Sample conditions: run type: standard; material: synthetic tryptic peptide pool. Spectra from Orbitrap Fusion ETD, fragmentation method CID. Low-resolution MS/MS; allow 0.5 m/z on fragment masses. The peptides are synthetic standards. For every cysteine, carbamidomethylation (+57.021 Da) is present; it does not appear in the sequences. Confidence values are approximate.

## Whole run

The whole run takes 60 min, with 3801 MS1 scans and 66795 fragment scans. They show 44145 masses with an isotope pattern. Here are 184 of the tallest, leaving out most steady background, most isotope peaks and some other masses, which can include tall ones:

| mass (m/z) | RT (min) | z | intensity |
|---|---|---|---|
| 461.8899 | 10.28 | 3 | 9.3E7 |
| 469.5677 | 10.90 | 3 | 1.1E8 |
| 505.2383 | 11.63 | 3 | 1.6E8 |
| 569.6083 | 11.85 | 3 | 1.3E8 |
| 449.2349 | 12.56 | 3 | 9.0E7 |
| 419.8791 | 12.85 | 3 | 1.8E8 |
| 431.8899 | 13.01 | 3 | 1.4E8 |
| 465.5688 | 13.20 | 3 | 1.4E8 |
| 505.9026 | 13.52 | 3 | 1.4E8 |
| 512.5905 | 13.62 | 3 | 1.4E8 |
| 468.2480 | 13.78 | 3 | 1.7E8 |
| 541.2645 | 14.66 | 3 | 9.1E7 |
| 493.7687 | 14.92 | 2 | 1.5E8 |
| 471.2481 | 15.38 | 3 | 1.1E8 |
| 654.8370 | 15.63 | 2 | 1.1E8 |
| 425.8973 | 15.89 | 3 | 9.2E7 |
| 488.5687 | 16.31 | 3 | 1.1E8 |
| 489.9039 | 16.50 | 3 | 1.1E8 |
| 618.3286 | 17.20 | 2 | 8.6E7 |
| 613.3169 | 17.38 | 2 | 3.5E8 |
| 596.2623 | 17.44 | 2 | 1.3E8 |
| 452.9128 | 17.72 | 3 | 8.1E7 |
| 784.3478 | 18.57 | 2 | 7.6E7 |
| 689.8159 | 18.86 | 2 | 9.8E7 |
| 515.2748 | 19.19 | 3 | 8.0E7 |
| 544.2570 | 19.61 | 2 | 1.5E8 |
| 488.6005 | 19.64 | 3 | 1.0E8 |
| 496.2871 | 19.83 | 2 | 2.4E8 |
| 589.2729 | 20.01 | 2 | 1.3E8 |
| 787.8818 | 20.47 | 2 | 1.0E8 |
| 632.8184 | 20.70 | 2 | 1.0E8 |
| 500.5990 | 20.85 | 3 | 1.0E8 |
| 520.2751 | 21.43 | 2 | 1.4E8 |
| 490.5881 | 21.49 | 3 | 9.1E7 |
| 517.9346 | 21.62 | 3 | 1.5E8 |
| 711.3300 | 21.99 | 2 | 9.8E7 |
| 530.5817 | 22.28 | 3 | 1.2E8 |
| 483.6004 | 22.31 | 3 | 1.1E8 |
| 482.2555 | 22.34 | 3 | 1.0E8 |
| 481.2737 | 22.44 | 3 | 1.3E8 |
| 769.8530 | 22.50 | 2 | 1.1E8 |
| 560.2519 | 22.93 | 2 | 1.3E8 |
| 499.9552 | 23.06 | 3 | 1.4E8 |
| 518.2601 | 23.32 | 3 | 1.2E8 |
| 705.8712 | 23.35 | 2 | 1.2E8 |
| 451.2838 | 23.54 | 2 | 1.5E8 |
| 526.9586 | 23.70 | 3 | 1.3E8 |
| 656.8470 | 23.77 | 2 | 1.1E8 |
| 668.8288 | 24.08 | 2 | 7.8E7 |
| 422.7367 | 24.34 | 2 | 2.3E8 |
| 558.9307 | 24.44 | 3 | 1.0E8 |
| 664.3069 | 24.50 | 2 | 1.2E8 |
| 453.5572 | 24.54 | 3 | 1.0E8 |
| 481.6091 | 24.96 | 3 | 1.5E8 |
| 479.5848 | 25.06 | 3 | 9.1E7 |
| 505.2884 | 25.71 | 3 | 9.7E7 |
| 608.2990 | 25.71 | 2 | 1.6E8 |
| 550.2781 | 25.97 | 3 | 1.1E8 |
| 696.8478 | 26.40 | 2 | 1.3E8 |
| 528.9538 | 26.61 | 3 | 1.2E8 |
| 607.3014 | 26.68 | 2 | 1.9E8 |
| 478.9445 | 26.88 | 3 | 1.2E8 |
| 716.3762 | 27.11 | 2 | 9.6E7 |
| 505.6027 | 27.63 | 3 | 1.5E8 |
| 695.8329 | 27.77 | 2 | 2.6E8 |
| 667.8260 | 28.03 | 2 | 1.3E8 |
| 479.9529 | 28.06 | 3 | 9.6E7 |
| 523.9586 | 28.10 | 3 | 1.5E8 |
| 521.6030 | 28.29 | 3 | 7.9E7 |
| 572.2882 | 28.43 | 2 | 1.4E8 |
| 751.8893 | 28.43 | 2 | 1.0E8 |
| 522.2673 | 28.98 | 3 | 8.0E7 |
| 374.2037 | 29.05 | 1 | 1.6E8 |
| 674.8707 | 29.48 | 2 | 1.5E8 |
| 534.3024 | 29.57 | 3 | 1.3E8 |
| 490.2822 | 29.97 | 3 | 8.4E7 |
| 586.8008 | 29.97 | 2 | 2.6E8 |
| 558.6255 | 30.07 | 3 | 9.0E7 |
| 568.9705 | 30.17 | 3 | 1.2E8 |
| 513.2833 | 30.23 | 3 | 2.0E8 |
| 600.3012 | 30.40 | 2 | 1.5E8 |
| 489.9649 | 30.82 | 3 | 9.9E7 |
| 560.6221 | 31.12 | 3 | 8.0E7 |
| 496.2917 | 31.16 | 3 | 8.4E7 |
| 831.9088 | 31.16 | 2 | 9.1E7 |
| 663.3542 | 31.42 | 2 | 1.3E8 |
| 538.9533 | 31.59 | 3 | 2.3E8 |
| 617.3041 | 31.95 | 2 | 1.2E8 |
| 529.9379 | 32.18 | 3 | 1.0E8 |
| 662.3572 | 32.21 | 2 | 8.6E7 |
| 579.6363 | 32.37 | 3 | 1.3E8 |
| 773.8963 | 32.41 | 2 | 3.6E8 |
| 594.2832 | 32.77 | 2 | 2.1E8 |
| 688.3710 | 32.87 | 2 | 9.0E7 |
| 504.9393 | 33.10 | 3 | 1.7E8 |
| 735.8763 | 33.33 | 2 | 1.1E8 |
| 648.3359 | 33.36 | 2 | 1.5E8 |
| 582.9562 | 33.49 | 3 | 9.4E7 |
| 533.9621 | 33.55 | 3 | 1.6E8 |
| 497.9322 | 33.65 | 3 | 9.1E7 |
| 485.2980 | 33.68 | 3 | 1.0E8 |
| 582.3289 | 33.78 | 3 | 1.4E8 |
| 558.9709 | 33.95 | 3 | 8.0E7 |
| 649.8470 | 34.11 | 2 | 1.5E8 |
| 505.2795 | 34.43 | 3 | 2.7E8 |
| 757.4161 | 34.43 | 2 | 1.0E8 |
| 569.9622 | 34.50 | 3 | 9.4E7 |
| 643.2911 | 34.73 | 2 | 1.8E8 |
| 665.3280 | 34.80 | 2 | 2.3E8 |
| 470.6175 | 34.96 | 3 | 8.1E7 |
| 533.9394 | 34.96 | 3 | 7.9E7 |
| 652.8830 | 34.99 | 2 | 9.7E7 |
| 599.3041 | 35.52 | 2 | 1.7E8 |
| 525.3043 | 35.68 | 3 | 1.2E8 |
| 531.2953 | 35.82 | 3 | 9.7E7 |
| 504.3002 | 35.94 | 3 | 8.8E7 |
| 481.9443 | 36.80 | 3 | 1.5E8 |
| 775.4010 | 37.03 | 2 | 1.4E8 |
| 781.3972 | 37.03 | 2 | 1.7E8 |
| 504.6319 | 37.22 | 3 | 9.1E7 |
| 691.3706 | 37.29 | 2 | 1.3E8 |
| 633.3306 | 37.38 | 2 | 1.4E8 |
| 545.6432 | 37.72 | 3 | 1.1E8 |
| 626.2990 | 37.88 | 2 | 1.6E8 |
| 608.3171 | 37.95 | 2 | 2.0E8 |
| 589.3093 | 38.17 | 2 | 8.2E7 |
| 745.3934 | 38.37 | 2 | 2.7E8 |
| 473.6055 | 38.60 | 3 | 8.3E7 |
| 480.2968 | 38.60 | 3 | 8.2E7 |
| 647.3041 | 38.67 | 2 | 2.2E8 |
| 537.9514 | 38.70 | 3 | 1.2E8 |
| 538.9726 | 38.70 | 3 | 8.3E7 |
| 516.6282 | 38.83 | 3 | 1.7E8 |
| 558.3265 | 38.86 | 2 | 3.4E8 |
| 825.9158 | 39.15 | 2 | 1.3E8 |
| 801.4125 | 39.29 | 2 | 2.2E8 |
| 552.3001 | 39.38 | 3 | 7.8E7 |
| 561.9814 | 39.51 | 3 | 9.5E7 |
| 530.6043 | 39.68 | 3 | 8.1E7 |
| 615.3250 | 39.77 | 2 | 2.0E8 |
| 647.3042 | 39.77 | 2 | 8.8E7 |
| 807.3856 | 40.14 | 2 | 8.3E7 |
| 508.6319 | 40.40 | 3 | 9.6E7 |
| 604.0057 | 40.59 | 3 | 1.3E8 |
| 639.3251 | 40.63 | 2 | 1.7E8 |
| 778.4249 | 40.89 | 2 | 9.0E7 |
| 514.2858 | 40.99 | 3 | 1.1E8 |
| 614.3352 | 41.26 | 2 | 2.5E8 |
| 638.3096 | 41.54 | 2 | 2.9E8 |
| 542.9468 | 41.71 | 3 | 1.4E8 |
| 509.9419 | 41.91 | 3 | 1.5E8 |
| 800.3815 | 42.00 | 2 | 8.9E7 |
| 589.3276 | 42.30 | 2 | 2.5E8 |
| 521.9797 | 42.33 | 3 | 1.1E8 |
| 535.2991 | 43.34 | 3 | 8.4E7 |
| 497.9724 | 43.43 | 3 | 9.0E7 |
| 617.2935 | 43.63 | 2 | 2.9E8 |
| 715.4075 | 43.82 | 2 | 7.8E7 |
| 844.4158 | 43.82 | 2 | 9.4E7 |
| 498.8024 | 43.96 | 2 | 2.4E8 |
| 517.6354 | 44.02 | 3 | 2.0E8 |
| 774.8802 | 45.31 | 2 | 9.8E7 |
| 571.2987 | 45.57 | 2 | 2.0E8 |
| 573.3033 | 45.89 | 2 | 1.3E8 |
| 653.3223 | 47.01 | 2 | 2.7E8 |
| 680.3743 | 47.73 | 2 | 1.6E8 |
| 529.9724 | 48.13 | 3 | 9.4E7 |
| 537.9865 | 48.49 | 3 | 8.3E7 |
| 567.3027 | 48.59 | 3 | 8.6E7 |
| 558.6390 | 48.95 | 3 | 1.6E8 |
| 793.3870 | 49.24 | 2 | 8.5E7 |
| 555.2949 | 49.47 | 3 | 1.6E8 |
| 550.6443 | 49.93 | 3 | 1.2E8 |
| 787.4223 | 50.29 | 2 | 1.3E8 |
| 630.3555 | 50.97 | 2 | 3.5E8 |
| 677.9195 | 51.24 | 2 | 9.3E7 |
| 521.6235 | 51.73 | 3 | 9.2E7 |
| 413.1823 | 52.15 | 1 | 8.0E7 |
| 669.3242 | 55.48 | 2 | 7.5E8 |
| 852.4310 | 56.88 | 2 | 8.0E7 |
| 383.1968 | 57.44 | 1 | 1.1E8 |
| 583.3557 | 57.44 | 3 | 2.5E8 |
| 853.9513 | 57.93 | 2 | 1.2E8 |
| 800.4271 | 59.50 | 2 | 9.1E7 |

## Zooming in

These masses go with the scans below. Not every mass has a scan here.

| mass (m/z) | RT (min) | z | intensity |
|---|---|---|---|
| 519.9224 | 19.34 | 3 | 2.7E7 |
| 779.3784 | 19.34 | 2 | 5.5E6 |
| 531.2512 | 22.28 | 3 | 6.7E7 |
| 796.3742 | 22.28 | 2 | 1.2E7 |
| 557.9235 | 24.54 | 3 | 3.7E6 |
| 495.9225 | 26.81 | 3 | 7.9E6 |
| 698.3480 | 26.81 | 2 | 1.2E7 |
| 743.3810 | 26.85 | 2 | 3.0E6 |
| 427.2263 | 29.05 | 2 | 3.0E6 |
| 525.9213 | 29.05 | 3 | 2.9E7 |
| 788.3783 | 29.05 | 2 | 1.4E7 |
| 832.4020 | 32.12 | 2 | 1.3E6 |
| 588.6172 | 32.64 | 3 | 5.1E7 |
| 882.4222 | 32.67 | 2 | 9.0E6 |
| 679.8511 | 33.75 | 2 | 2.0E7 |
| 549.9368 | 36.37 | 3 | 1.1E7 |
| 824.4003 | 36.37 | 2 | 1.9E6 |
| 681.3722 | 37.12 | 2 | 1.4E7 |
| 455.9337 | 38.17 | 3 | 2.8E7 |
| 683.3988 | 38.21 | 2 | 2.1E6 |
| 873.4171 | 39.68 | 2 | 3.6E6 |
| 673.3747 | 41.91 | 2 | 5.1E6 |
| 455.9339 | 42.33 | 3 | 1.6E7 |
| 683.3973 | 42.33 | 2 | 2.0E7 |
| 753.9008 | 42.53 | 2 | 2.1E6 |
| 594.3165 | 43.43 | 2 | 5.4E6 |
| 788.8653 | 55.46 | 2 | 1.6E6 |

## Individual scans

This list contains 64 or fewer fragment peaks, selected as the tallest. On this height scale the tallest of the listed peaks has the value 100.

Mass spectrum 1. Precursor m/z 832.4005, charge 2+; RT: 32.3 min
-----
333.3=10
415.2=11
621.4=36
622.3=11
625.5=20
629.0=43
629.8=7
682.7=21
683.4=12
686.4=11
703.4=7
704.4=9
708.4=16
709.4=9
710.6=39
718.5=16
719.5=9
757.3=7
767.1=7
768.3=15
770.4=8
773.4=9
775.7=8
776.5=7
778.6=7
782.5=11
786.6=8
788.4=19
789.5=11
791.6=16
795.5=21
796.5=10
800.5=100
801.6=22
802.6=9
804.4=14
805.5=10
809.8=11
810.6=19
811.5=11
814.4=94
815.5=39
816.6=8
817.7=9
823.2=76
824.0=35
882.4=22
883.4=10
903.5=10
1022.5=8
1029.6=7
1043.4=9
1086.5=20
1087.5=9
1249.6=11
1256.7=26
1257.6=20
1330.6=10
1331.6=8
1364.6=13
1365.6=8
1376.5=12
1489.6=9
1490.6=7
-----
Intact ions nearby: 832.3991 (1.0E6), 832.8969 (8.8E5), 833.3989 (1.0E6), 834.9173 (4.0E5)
Top hit: LWDYGM(ox)SSSPHVLR (confidence 0.99)
Labelled peaks: b3 = 415.2, y5 = 621.4, y5 isotope = 622.3, y11++ = 625.5, y12++ = 682.7, y6 = 708.4, y6 isotope = 709.4, y13-H2O++ = 767.1, y7-NH3 = 778.6, b6 = 782.5, y7 = 795.5, y7 isotope = 796.5, p-H2O++ = 823.2, y8 = 882.4, y8 isotope = 883.4, y9 = 1029.6, b9 = 1043.4, y10 = 1086.5, y10 isotope = 1087.5, y11 = 1249.6, y12 = 1364.6, y12 isotope = 1365.6, b12 = 1376.5, b13 = 1489.6, b13 isotope = 1490.6

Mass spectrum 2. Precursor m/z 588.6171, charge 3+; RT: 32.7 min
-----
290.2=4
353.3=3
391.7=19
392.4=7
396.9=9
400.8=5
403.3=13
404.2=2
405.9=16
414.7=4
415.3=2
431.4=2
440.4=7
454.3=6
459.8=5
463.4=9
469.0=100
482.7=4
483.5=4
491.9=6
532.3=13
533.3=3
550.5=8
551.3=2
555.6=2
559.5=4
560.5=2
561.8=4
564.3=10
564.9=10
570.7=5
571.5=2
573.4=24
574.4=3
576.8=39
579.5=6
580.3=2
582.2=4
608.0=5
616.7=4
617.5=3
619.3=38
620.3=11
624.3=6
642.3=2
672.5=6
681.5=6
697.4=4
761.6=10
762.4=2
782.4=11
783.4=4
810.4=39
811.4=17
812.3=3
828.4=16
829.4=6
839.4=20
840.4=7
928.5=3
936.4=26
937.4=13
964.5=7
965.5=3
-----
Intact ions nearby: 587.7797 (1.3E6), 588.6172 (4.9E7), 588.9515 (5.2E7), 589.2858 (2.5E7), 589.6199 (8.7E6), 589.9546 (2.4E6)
Top hit: ELQRDWPGYSEIDR (confidence 0.99)
Labelled peaks: y2 = 290.2, y6++ = 391.7, y3 = 403.3, y3 isotope = 404.2, b7++ = 463.4, y8++ = 469.0, y4 = 532.3, y4 isotope = 533.3, y9++ = 561.8, b9-H2O++ = 564.3, b9++ = 573.4, b10++ = 616.7, y5 = 619.3, y5 isotope = 620.3, b5-H2O = 624.3, b5 = 642.3, b11++ = 681.5, y11++ = 697.4, y12++ = 761.6, y6 = 782.4, y6 isotope = 783.4, b6-H2O = 810.4, b6 = 828.4, b6 isotope = 829.4, y7 = 839.4, y7 isotope = 840.4, y8 = 936.4, y8 isotope = 937.4, b8-H2O = 964.5

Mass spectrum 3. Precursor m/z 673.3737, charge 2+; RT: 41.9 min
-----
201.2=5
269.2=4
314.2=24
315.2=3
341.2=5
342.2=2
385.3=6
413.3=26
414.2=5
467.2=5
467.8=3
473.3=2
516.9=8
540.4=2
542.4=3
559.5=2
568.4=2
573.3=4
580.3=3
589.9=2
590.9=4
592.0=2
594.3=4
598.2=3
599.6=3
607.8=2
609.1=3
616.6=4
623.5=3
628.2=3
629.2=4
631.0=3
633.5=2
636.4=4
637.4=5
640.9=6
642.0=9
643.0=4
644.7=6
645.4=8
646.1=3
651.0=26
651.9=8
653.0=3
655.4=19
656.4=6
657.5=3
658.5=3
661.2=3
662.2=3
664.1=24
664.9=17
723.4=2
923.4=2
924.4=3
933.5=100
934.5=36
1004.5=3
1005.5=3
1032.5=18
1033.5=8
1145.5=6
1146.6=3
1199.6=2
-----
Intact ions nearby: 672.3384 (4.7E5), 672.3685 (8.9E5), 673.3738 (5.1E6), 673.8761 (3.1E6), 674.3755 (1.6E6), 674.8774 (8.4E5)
Top hit: SLIVPLESQMTK (confidence 0.99)
Labelled peaks: b2 = 201.2, b3 = 314.2, a4 = 385.3, b4 = 413.3, b4 isotope = 414.2, y10++ = 573.3, y5 = 594.3, b6 = 623.5, p-H2O++ = 664.1, y6 = 723.4, y8 = 933.5, y8 isotope = 934.5, y9 = 1032.5, y9 isotope = 1033.5, b11 = 1199.6

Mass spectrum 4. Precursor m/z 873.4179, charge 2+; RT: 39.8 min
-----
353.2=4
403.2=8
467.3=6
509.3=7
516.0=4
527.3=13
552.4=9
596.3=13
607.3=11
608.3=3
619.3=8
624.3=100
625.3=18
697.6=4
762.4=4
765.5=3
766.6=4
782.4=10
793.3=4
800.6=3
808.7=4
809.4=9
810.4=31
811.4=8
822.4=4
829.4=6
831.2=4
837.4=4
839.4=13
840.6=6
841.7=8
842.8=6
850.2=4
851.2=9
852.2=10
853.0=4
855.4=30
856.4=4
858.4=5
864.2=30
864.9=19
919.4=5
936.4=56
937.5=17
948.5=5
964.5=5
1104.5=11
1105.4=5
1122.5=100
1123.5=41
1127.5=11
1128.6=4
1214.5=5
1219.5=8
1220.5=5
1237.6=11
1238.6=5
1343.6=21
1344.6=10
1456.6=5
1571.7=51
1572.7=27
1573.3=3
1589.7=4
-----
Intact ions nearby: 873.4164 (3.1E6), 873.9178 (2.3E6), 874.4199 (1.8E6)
Against scan 2, this peptide measures about 18.01 Da lighter. The peaks in common include scan 2's y3, y5, y6, y7 and y8. Moved by the same mass: scan 2's b5 to 624.3, b6 to 810.4.
Top hit: E(-h2o)LQRDWPGYSEIDR (confidence 0.50) / ELQRD(-h2o)WPGYSEIDR (confidence 0.30)
The fragments leave the site open.
Labelled peaks (best match): b3 = 353.2, y3 = 403.2, b4 = 509.3, a5 = 596.3, b5-NH3 = 607.3, b5-NH3 isotope = 608.3, y5 = 619.3, b5 = 624.3, b5 isotope = 625.3, y6 = 782.4, b6-NH3 = 793.3, b6 = 810.4, b6 isotope = 811.4, y7-NH3 = 822.4, y7 = 839.4, p-H2O++ = 864.2, y8-NH3 = 919.4, y8 = 936.4, y8 isotope = 937.5, b8 = 964.5, y9-H2O = 1104.5, y9 = 1122.5, y9 isotope = 1123.5, b9 = 1127.5, b9 isotope = 1128.6, b10 = 1214.5, y10-H2O = 1219.5, y10 = 1237.6, y10 isotope = 1238.6, b11 = 1343.6, b11 isotope = 1344.6, b12 = 1456.6, b13 = 1571.7, b13 isotope = 1572.7

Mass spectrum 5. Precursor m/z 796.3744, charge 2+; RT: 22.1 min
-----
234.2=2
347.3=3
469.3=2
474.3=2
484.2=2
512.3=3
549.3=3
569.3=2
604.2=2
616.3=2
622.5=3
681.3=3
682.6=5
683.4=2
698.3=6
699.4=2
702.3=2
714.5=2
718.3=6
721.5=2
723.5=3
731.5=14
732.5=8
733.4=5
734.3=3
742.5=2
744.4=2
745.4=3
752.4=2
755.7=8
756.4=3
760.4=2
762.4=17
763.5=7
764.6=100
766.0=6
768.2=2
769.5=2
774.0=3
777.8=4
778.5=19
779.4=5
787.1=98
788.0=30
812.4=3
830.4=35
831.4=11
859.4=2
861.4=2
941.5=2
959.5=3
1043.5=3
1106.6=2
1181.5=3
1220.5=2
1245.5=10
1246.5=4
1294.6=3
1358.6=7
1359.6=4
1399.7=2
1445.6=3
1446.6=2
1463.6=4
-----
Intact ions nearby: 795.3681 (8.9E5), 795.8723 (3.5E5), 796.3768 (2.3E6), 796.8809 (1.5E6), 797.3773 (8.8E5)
Top hit: KGWNM(ox)EPPSSDISK (confidence 0.99)
Labelled peaks: y2 = 234.2, y3 = 347.3, b4-NH3 = 469.3, y5 = 549.3, b5-NH3 = 616.3, b6-NH3 = 745.4, b6 = 762.4, b6 isotope = 763.5, p-H2O++ = 787.1, y8-H2O = 812.4, y8 = 830.4, y8 isotope = 831.4, b7 = 859.4, y9-H2O = 941.5, y9 = 959.5, b9 = 1043.5, b11 = 1245.5, b11 isotope = 1246.5, b12 = 1358.6, b12 isotope = 1359.6, y13 = 1463.6

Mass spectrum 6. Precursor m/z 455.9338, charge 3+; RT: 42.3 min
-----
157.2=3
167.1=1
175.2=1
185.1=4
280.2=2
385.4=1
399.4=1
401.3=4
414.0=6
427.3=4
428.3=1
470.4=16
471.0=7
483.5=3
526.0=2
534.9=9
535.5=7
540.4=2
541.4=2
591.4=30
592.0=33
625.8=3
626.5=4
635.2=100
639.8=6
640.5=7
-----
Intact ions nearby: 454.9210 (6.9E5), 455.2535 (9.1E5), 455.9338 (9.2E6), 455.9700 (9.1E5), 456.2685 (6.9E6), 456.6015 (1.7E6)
Top hit: PSLELGPRDLIR (confidence 0.99)
Labelled peaks: y1 = 175.2, b2 = 185.1, y3 = 401.3, y7++ = 414.0, b4 = 427.3, b4 isotope = 428.3, y8++ = 470.4, b9++ = 483.5, y9++ = 534.9, b5 = 540.4, y10++ = 591.4, y11++ = 635.2

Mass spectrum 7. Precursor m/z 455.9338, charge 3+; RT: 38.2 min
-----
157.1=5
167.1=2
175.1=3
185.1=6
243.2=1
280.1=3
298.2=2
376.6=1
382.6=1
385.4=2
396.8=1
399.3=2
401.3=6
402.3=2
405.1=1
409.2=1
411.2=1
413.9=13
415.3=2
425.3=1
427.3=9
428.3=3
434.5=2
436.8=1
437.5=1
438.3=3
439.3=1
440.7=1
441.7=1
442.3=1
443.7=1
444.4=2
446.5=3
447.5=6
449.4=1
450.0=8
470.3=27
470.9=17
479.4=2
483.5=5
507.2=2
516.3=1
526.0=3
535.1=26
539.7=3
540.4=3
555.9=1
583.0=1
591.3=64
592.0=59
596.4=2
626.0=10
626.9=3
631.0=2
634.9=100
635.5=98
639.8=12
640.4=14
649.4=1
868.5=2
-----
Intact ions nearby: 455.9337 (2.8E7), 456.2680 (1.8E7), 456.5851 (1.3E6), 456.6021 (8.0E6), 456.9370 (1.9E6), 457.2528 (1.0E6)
The same precursor as scan 6, but 4 min earlier. Recurring here: scan 6's b9++, y1, y3, y7++, y8++, y9++, y10++ and y11++.
Top hit: PSLELGPRDLIR (confidence 0.99)
Labelled peaks: y1 = 175.1, b2 = 185.1, b3-H2O = 280.1, y3 = 401.3, y3 isotope = 402.3, y7++ = 413.9, b4 = 427.3, b4 isotope = 428.3, p-H2O+++ = 450.0, y8++ = 470.3, b9++ = 483.5, y9-H2O++ = 526.0, y9++ = 535.1, b5 = 540.4, y10++ = 591.3, y11-H2O++ = 626.0, y11++ = 634.9

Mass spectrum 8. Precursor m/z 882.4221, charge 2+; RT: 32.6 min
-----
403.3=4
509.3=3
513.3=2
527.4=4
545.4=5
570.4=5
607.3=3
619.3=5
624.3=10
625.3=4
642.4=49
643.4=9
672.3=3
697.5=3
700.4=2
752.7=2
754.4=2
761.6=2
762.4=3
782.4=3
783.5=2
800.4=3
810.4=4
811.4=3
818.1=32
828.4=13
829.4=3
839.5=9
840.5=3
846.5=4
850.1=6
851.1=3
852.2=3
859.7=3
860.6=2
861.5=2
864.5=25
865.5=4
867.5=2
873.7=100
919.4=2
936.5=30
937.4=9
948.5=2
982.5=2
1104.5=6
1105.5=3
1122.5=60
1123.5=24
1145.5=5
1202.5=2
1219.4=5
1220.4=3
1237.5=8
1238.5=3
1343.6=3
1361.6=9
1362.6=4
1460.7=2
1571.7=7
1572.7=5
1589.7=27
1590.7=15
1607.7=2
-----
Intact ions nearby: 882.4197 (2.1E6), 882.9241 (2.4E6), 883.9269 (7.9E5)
The same neutral mass as scan 2, at another charge and at about the same time. The peaks in common include that scan's b6, y3, y5, y6, y7, y8, y11++ and y12++.
Top hit: ELQRDWPGYSEIDR (confidence 0.99)
Labelled peaks: y3 = 403.3, b4-H2O = 509.3, b4 = 527.4, y5 = 619.3, b5-H2O = 624.3, b5 = 642.4, b5 isotope = 643.4, y11++ = 697.5, y12++ = 761.6, y6 = 782.4, y6 isotope = 783.5, a6 = 800.4, b6-H2O = 810.4, y13++ = 818.1, b6 = 828.4, b6 isotope = 829.4, y7 = 839.5, y7 isotope = 840.5, p-H2O++ = 873.7, y8-NH3 = 919.4, y8 = 936.5, y8 isotope = 937.4, b8 = 982.5, y9-H2O = 1104.5, y9 = 1122.5, y9 isotope = 1123.5, b9 = 1145.5, y10-H2O = 1219.4, y10 = 1237.5, y10 isotope = 1238.5, b11-H2O = 1343.6, b11 = 1361.6, b11 isotope = 1362.6, b13-H2O = 1571.7, b13 = 1589.7, b13 isotope = 1590.7

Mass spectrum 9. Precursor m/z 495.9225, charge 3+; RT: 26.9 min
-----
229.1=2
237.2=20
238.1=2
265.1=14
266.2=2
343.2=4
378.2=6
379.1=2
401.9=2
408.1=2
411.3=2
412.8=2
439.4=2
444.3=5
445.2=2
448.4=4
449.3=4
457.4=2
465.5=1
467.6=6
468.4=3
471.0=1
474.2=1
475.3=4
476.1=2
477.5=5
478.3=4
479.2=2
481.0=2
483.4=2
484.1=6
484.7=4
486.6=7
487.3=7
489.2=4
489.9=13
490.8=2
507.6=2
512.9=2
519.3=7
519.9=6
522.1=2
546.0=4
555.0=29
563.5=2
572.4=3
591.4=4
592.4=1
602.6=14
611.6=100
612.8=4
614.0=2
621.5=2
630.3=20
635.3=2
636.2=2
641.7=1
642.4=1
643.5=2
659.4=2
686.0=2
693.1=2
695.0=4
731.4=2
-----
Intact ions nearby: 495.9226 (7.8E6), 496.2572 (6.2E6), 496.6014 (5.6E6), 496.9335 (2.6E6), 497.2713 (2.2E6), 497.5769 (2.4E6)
Top hit: TYLASCKAFTPAR (confidence 0.99)
Labelled peaks: y2-NH3 = 229.1, a2 = 237.2, b2 = 265.1, y3 = 343.2, b3 = 378.2, b3 isotope = 379.1, y4 = 444.3, y4 isotope = 445.2, b8++ = 448.4, p-H2O+++ = 489.9, y10++ = 555.0, b10++ = 572.4, y5 = 591.4, y5 isotope = 592.4, y11-H2O++ = 602.6, y11++ = 611.6

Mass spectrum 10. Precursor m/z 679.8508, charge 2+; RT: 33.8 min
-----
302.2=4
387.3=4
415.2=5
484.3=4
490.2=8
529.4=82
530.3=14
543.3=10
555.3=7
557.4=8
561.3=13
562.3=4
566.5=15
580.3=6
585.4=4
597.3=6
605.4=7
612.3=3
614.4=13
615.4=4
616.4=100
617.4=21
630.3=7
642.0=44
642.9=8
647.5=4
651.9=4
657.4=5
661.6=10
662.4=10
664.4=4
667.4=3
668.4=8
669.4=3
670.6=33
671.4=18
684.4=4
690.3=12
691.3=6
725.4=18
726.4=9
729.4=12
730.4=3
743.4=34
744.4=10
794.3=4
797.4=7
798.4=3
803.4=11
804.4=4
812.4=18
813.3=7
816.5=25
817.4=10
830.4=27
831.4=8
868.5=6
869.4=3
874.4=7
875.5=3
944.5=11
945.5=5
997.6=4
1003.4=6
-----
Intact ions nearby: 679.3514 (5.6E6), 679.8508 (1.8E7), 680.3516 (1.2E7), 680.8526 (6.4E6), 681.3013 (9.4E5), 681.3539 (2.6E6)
Top hit: GEDLQSISPGSRL (confidence 0.99)
Labelled peaks: b3 = 302.2, a4 = 387.3, b4 = 415.2, y5 = 529.4, y5 isotope = 530.3, b5 = 543.3, b6-H2O = 612.3, b12++ = 614.4, y6 = 616.4, y6 isotope = 617.4, b6 = 630.3, p-H2O++ = 670.6, b7-H2O = 725.4, y7 = 729.4, y7 isotope = 730.4, b7 = 743.4, b7 isotope = 744.4, b8-H2O = 812.4, y8 = 816.5, y8 isotope = 817.4, b8 = 830.4, b8 isotope = 831.4, y9 = 944.5, y9 isotope = 945.5

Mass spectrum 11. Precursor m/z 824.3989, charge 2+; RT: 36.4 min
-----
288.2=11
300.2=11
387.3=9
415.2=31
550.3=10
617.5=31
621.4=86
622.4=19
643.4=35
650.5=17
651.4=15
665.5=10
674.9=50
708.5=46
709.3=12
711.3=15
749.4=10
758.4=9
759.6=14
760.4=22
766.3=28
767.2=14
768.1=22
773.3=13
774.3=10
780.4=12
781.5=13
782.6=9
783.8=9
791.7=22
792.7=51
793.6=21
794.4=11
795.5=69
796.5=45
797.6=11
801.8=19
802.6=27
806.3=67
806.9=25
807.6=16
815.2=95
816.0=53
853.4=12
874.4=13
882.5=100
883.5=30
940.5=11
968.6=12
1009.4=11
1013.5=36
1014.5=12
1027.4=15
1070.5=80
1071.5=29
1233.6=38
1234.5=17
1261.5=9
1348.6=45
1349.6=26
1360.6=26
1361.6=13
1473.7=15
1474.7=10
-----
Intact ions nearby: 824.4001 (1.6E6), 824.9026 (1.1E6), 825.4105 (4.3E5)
Against scan 1, this peptide measures about 16.00 Da lighter. Recurring here: that scan's b3, y5, y6, y7 and y8. Moved by the same mass: scan 1's b6 to 766.3, b9 to 1027.4, b12 to 1360.6, b13 to 1473.7, y9 to 1013.5.
Top hit: LWDYGMSSSPHVLR (confidence 0.99)
Labelled peaks: y2 = 288.2, b2 = 300.2, y3 = 387.3, b3 = 415.2, a4 = 550.3, y11++ = 617.5, y5 = 621.4, y5 isotope = 622.4, y12++ = 674.9, y6 = 708.5, y6 isotope = 709.3, b6 = 766.3, b6 isotope = 767.2, y13++ = 768.1, y7 = 795.5, y7 isotope = 796.5, p-H2O++ = 815.2, b7 = 853.4, y8 = 882.5, y8 isotope = 883.5, b8 = 940.5, b9-H2O = 1009.4, y9 = 1013.5, y9 isotope = 1014.5, b9 = 1027.4, y10 = 1070.5, y10 isotope = 1071.5, y11 = 1233.6, y11 isotope = 1234.5, b11 = 1261.5, y12 = 1348.6, y12 isotope = 1349.6, b12 = 1360.6, b12 isotope = 1361.6, b13 = 1473.7, b13 isotope = 1474.7

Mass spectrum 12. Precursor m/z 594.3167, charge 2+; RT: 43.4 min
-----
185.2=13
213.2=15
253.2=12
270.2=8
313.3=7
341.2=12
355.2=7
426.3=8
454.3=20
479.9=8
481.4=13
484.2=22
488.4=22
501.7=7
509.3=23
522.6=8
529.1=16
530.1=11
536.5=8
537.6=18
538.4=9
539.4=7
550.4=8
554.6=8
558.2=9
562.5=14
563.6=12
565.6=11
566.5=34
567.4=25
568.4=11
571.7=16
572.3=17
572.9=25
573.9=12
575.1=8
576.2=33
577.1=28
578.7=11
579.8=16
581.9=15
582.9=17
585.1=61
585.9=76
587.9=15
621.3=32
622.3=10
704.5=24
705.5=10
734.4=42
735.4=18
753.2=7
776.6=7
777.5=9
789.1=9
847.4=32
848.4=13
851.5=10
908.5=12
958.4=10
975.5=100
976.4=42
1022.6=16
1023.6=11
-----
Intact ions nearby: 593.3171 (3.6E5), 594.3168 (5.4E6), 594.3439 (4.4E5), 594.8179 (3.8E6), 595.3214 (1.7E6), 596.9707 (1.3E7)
Top hit: IVGALLHFGNM(ox) (confidence 0.99)
Labelled peaks: a2 = 185.2, b2 = 213.2, b3 = 270.2, a4 = 313.3, b4 = 341.2, a5 or b8++ = 426.3, b5 = 454.3, y4 = 484.2, y9++ = 488.4, b6-NH3 = 550.4, p-H2O++ = 585.1, y5 = 621.3, y5 isotope = 622.3, b7 = 704.5, b7 isotope = 705.5, y6 = 734.4, y6 isotope = 735.4, y7 = 847.4, y7 isotope = 848.4, b8 = 851.5, b9 = 908.5, y9 = 975.5, y9 isotope = 976.4, b10 = 1022.6, b10 isotope = 1023.6

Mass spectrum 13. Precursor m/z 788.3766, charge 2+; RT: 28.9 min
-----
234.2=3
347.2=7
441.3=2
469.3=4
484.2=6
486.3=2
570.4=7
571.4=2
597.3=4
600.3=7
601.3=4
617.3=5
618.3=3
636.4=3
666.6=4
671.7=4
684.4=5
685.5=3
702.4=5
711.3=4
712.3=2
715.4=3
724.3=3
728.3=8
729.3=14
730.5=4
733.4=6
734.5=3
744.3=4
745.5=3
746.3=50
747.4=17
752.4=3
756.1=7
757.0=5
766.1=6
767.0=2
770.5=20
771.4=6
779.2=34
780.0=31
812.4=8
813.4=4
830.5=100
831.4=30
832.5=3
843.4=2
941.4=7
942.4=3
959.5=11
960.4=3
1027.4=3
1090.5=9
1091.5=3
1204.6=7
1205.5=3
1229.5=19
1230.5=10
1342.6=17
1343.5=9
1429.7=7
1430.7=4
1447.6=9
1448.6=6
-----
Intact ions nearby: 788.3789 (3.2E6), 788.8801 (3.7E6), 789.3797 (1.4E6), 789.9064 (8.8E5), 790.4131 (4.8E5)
Compared with scan 5, the neutral mass is about 16.00 Da lighter. The peaks in common include that scan's y2, y3, y8 and y9. Moved by the same mass: that scan's b6 to 746.3, b7 to 843.4, b9 to 1027.4, b11 to 1229.5, b12 to 1342.6.
Top hit: KGWNMEPPSSDISK (confidence 0.99)
Labelled peaks: y2 = 234.2, y3 = 347.2, b4-NH3 = 469.3, b4 = 486.3, b5-NH3 = 600.3, b5 = 617.3, y6 = 636.4, y13++ = 724.3, b6-H2O = 728.3, b6-NH3 = 729.3, b6-NH3 isotope = 730.5, y7 = 733.4, y7 isotope = 734.5, b6 = 746.3, b6 isotope = 747.4, p-H2O++ = 779.2, y8-H2O = 812.4, y8 = 830.5, y8 isotope = 831.4, b7 = 843.4, y9-H2O = 941.4, y9 = 959.5, y9 isotope = 960.4, b9 = 1027.4, y10 = 1090.5, y10 isotope = 1091.5, y11 = 1204.6, y11 isotope = 1205.5, b11 = 1229.5, b11 isotope = 1230.5, b12 = 1342.6, b12 isotope = 1343.5, y13 = 1447.6, y13 isotope = 1448.6

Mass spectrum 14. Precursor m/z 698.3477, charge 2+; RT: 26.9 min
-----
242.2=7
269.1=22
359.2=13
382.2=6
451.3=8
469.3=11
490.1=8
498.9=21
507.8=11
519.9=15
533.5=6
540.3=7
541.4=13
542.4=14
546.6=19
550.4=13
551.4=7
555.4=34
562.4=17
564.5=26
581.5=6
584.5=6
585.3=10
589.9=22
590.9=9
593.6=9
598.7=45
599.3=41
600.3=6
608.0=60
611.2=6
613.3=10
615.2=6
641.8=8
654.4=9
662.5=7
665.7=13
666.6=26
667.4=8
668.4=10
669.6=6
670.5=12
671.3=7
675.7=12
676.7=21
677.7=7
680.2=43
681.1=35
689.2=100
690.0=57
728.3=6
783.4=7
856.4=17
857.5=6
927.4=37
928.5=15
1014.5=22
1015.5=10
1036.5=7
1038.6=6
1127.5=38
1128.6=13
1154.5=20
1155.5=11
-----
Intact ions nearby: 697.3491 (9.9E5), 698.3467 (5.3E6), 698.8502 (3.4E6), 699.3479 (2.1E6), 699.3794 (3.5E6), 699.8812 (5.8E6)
Top hit: LQTNRDGAASLSY (confidence 0.99)
Labelled peaks: b2 = 242.2, y2 = 269.1, y3 = 382.2, y4-H2O = 451.3, y4 = 469.3, b10++ = 507.8, y5 = 540.3, b11++ = 564.5, a5 = 585.3, b12++ = 608.0, y6 = 611.2, b5 = 613.3, y12++ = 641.8, y7 = 668.4, p-H2O++ = 689.2, b6 = 728.3, y8 = 783.4, b8 = 856.4, b8 isotope = 857.5, b9 = 927.4, b9 isotope = 928.5, b10 = 1014.5, b10 isotope = 1015.5, y10-NH3 = 1036.5, b11 = 1127.5, b11 isotope = 1128.6, y11 = 1154.5, y11 isotope = 1155.5

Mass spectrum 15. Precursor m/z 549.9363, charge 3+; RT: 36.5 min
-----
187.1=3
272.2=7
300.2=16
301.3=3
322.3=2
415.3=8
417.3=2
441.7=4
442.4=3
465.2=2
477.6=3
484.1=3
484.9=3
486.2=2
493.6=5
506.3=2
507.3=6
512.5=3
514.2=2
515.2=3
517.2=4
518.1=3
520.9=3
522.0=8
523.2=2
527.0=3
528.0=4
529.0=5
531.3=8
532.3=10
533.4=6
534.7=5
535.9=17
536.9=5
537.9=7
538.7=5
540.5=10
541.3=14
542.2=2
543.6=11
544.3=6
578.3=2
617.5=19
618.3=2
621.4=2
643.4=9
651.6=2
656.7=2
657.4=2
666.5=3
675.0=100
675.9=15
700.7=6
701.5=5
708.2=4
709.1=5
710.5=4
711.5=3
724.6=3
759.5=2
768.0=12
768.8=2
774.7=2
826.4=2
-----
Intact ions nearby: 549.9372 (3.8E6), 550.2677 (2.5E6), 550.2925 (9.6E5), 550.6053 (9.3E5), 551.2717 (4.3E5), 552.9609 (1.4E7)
The same neutral mass as scan 11, at another charge and at about the same time. The peaks in common include scan 11's b2, b3, y5, y11++, y12++ and y13++.
Top hit: LWDYGMSSSPHVLR (confidence 0.99)
Labelled peaks: a2 = 272.2, b2 = 300.2, b3 = 415.3, y10++ = 535.9, b4 = 578.3, y11++ = 617.5, y5 = 621.4, y12++ = 675.0, y13++ = 768.0

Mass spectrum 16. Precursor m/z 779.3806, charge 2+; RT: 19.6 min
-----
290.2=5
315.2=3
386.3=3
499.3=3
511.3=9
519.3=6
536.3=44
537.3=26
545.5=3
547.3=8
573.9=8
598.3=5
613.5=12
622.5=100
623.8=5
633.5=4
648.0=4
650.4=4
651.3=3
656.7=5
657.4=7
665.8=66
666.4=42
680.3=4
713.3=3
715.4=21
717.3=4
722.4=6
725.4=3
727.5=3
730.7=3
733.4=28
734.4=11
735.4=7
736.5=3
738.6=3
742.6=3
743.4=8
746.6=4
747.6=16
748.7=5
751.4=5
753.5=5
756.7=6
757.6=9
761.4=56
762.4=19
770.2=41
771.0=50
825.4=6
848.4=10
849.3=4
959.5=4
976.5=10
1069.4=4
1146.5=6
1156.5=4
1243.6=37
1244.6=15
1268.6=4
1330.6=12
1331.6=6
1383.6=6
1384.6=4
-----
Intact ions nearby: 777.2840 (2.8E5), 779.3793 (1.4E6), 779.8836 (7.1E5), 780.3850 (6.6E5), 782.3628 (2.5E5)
Top hit: NISPGLQN(deam)GEKEDR (confidence 0.98)
Labelled peaks: y2 = 290.2, b3 = 315.2, y9-H2O++ = 536.3, y9++ = 545.5, y4 = 547.3, y10++ = 573.9, y11-H2O++ = 613.5, y11++ = 622.5, y12++ = 665.8, y6-H2O = 715.4, y13++ = 722.4, y6 = 733.4, y6 isotope = 734.4, p-H2O++ = 770.2, b8 = 825.4, y7 = 848.4, y7 isotope = 849.3, y8-NH3 = 959.5, y8 = 976.5, y10 = 1146.5, y11 = 1243.6, y11 isotope = 1244.6, b12 = 1268.6, y12 = 1330.6, y12 isotope = 1331.6, b13 = 1383.6, b13 isotope = 1384.6

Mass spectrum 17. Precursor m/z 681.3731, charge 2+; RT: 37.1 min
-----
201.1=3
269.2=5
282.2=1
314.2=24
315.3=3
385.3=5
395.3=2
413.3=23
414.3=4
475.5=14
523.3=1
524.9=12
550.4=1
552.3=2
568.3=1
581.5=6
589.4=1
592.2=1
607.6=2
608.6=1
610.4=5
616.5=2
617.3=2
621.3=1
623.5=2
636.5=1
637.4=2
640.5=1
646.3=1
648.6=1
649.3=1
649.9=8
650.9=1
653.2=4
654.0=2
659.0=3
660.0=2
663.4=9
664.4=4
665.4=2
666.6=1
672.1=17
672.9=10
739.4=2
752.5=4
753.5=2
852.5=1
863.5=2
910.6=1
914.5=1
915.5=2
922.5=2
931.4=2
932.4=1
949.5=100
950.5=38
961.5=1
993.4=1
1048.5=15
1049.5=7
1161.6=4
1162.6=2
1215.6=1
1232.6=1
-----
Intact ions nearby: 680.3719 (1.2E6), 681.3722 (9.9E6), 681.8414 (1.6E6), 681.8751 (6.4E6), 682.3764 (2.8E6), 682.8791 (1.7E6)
Relative to scan 3, the neutral mass is about 16.00 Da heavier. The peaks in common include scan 3's b2, b3, b4 and b6. Moved by the same mass: scan 3's b11 to 1215.6, y5 to 610.4, y6 to 739.4, y8 to 949.5, y9 to 1048.5.
Top hit: SLIVPLESQM(ox)TK (confidence 0.99)
Labelled peaks: b2 = 201.1, b3 = 314.2, a4 = 385.3, b4 = 413.3, b4 isotope = 414.3, y8++ = 475.5, y4 = 523.3, y9++ = 524.9, y10++ = 581.5, y5 = 610.4, b6 = 623.5, p-H2O++ = 672.1, y6 = 739.4, b7 = 752.5, b7 isotope = 753.5, y8 = 949.5, y8 isotope = 950.5, y9 = 1048.5, y9 isotope = 1049.5, y10 = 1161.6, y10 isotope = 1162.6, b11 = 1215.6

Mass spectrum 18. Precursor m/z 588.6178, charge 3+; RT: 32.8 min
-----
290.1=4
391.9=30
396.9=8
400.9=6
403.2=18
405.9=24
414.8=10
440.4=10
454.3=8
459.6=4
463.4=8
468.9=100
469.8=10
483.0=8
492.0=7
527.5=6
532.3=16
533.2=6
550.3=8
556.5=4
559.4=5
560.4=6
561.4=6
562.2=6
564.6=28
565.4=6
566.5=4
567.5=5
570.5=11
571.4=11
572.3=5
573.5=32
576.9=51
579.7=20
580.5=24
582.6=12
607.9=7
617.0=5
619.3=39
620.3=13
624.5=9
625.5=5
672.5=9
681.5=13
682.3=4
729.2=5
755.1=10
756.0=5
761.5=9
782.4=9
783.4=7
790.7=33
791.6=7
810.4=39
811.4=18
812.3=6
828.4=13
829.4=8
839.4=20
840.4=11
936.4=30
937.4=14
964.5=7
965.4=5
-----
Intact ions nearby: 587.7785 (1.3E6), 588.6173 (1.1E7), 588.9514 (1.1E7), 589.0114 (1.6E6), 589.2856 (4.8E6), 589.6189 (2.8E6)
The same neutral mass as scan 8, in a different charge state and at about the same time. Shared peaks include that scan's b6, y3, y5, y6, y7, y8 and y12++.
Top hit: ELQRDWPGYSEIDR (confidence 0.99)
Labelled peaks: y2 = 290.1, y6++ = 391.9, y3 = 403.2, b6++ = 414.8, b7-H2O++ = 454.3, b7++ = 463.4, y8++ = 468.9, b8++ = 492.0, y4 = 532.3, y4 isotope = 533.2, b9++ = 573.5, p-H2O+++ = 582.6, b10++ = 617.0, y5 = 619.3, y5 isotope = 620.3, b11-H2O++ = 672.5, b11++ = 681.5, y12++ = 761.5, y6 = 782.4, b6-H2O = 810.4, b6 = 828.4, b6 isotope = 829.4, y7 = 839.4, y7 isotope = 840.4, y8 = 936.4, y8 isotope = 937.4

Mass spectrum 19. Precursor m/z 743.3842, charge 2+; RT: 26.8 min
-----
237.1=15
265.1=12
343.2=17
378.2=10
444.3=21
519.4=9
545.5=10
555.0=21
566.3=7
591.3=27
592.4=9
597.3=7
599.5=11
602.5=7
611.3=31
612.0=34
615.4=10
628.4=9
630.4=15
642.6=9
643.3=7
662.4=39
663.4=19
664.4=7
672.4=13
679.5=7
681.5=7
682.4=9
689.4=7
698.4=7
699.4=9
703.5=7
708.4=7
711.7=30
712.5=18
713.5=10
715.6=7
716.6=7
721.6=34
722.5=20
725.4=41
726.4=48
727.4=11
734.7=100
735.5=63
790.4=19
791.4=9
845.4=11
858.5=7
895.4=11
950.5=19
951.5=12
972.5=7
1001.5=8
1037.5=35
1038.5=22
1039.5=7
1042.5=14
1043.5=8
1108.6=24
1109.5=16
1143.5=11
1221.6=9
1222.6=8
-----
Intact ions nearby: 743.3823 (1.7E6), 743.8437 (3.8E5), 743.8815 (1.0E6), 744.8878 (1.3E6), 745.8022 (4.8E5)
Same neutral mass as scan 9, at another charge and at about the same time. Shared peaks include that scan's b2, b3, y3, y4, y5, y10++ and y11++.
Top hit: TYLASCKAFTPAR (confidence 0.99)
Labelled peaks: a2 = 237.1, b2 = 265.1, y3 = 343.2, b3 = 378.2, y4 = 444.3, y9++ = 519.4, y10++ = 555.0, y5 = 591.3, y5 isotope = 592.4, y11-H2O++ = 602.5, y11++ = 611.3, y6 = 662.4, y6 isotope = 663.4, p-H2O++ = 734.7, y7 = 790.4, y7 isotope = 791.4, b8 = 895.4, y8 = 950.5, y8 isotope = 951.5, y9 = 1037.5, y9 isotope = 1038.5, b9 = 1042.5, b9 isotope = 1043.5, y10 = 1108.6, y10 isotope = 1109.5, b10 = 1143.5, y11 = 1221.6

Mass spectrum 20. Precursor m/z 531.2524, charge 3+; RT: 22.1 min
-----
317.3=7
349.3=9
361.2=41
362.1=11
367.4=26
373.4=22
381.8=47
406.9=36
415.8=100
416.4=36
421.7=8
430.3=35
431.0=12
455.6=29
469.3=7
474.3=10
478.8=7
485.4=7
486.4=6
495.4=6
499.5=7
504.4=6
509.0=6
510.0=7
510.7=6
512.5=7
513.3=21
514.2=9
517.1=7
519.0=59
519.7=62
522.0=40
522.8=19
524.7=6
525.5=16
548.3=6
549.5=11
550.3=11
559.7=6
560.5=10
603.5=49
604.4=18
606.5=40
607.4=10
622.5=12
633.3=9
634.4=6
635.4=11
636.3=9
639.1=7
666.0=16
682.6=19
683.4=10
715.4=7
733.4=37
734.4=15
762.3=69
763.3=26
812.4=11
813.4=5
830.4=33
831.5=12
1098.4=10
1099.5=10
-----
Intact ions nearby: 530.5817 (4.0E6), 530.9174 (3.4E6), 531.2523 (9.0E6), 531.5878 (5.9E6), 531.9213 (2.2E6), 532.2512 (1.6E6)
The same neutral mass as scan 5, at another charge and at about the same time. Recurring here: scan 5's b6, y5 and y8.
Top hit: KGWNM(ox)EPPSSDISK (confidence 0.90)
Labelled peaks: b5++ = 317.3, y7++ = 367.4, b6++ = 381.8, y8++ = 415.8, b7++ = 430.3, b4-NH3 = 469.3, b8++ = 478.8, b9-H2O++ = 513.3, b9++ = 522.0, p-H2O+++ = 525.5, y5 = 549.5, b5 = 633.3, y7 = 733.4, y7 isotope = 734.4, b6 = 762.3, b6 isotope = 763.3, y8 = 830.4, y8 isotope = 831.5

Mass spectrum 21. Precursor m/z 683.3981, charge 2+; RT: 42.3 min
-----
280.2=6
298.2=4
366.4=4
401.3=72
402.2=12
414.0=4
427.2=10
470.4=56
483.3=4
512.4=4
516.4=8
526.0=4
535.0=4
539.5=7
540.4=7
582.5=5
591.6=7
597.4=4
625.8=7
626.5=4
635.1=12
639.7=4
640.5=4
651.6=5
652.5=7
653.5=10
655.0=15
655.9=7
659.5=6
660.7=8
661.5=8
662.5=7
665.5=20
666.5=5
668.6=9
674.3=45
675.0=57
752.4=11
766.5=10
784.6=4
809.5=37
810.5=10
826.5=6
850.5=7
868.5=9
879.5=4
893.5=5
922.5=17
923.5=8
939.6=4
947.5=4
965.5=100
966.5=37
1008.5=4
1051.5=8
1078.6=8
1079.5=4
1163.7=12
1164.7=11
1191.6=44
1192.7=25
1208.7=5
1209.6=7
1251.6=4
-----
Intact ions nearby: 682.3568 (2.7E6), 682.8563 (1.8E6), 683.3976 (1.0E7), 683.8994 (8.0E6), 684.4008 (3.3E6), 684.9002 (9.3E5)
Same neutral mass as scan 6, at another charge and at about the same time. The peaks in common include scan 6's b4, b5, y3, y7++, y8++, y9++, y10++ and y11++.
Top hit: PSLELGPRDLIR (confidence 0.99)
Labelled peaks: b3-H2O = 280.2, b3 = 298.2, y3 = 401.3, y3 isotope = 402.2, y7++ = 414.0, b4 = 427.2, y8++ = 470.4, a5 = 512.4, y4 = 516.4, y9++ = 535.0, b5 = 540.4, y10++ = 591.6, b6 = 597.4, y11++ = 635.1, p-H2O++ = 674.3, y6-NH3 = 752.4, y7-NH3 = 809.5, y7-NH3 isotope = 810.5, y7 = 826.5, b8 = 850.5, y8-NH3 = 922.5, y8-NH3 isotope = 923.5, y8 = 939.6, b9-H2O = 947.5, b9 = 965.5, b9 isotope = 966.5, y9-NH3 = 1051.5, b10 = 1078.6, b10 isotope = 1079.5, y10-H2O or a11 = 1163.7, b11 = 1191.6, b11 isotope = 1192.7

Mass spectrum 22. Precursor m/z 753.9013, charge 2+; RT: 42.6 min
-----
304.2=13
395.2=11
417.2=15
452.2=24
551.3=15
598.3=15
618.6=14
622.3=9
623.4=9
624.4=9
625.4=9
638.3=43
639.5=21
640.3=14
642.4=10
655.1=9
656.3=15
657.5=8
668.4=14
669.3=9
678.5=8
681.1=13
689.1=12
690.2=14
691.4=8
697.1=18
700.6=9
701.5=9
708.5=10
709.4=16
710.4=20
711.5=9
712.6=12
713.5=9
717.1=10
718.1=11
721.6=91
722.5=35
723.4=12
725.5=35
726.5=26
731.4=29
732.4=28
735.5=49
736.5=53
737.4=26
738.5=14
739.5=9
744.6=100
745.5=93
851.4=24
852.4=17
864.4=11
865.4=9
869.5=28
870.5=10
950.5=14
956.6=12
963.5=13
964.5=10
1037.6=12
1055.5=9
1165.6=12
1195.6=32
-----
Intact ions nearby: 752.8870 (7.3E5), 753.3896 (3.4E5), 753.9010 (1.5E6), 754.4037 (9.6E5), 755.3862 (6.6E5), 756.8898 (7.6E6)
Top hit: DLLSQVNVSVYNR (confidence 0.99)
Labelled peaks: y3 = 452.2, y4 = 551.3, y5 = 638.3, y5 isotope = 639.5, b6 = 656.3, b6 isotope = 657.5, p-H2O++ = 744.6, y7 = 851.4, y7 isotope = 852.4, b8 = 869.5, b8 isotope = 870.5, y8 = 950.5, b9 = 956.6, b10-H2O = 1037.6, b10 = 1055.5, y10 = 1165.6

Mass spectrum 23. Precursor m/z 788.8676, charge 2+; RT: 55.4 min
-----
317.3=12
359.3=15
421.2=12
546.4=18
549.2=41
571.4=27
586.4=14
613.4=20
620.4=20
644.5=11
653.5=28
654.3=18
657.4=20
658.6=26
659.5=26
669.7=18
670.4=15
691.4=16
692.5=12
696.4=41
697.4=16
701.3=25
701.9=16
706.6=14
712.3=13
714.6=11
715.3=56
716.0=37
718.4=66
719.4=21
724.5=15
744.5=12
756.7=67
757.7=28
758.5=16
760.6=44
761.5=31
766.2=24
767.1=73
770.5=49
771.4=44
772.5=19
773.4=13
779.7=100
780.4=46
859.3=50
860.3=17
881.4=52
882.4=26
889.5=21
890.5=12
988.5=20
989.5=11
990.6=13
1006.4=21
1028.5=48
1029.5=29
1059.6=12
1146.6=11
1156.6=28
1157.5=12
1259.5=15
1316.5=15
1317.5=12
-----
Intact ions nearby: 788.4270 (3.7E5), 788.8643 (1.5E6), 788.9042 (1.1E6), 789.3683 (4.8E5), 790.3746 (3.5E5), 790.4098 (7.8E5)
Top hit: RDWLFYFQCIE (confidence 0.99)
Labelled peaks: y3 = 421.2, y4 = 549.2, b4 = 571.4, y5 = 696.4, y5 isotope = 697.4, b5-NH3 = 701.3, b10++ = 715.3, b5 = 718.4, b5 isotope = 719.4, p-H2O++ = 779.7, y6 = 859.3, y6 isotope = 860.3, b6 = 881.4, b6 isotope = 882.4, y7-H2O = 988.5, y7-H2O isotope = 989.5, y7 = 1006.4, b7 = 1028.5, b7 isotope = 1029.5, b8 = 1156.6, b8 isotope = 1157.5, b9 = 1316.5, b9 isotope = 1317.5

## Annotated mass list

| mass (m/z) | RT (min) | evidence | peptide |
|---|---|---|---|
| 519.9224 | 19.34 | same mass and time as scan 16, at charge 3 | NISPGLQN(deam)GEKEDR |
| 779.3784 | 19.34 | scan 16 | NISPGLQN(deam)GEKEDR |
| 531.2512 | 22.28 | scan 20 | KGWNM(ox)EPPSSDISK |
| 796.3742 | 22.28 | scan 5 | KGWNM(ox)EPPSSDISK |
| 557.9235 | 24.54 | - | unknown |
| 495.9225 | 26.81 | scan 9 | TYLASCKAFTPAR |
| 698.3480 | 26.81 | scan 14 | LQTNRDGAASLSY |
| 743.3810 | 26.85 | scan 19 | TYLASCKAFTPAR |
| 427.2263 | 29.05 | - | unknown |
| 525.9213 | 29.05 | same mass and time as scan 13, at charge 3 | KGWNMEPPSSDISK |
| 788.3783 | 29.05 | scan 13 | KGWNMEPPSSDISK |
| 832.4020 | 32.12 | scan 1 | LWDYGM(ox)SSSPHVLR |
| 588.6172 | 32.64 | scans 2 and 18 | ELQRDWPGYSEIDR |
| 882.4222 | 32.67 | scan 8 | ELQRDWPGYSEIDR |
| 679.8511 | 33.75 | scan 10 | GEDLQSISPGSRL |
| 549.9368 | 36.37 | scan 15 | LWDYGMSSSPHVLR |
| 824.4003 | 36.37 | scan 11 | LWDYGMSSSPHVLR |
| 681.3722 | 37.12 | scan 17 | SLIVPLESQM(ox)TK |
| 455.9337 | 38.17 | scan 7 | PSLELGPRDLIR |
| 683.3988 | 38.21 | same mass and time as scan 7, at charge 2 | PSLELGPRDLIR |
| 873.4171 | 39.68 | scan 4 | E(-h2o)LQRDWPGYSEIDR (uncertain) |
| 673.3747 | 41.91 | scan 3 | SLIVPLESQMTK |
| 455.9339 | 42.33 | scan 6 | PSLELGPRDLIR |
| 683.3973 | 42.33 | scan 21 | PSLELGPRDLIR |
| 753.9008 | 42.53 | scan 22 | DLLSQVNVSVYNR |
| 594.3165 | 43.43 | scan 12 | IVGALLHFGNM(ox) |
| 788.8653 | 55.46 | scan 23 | RDWLFYFQCIE |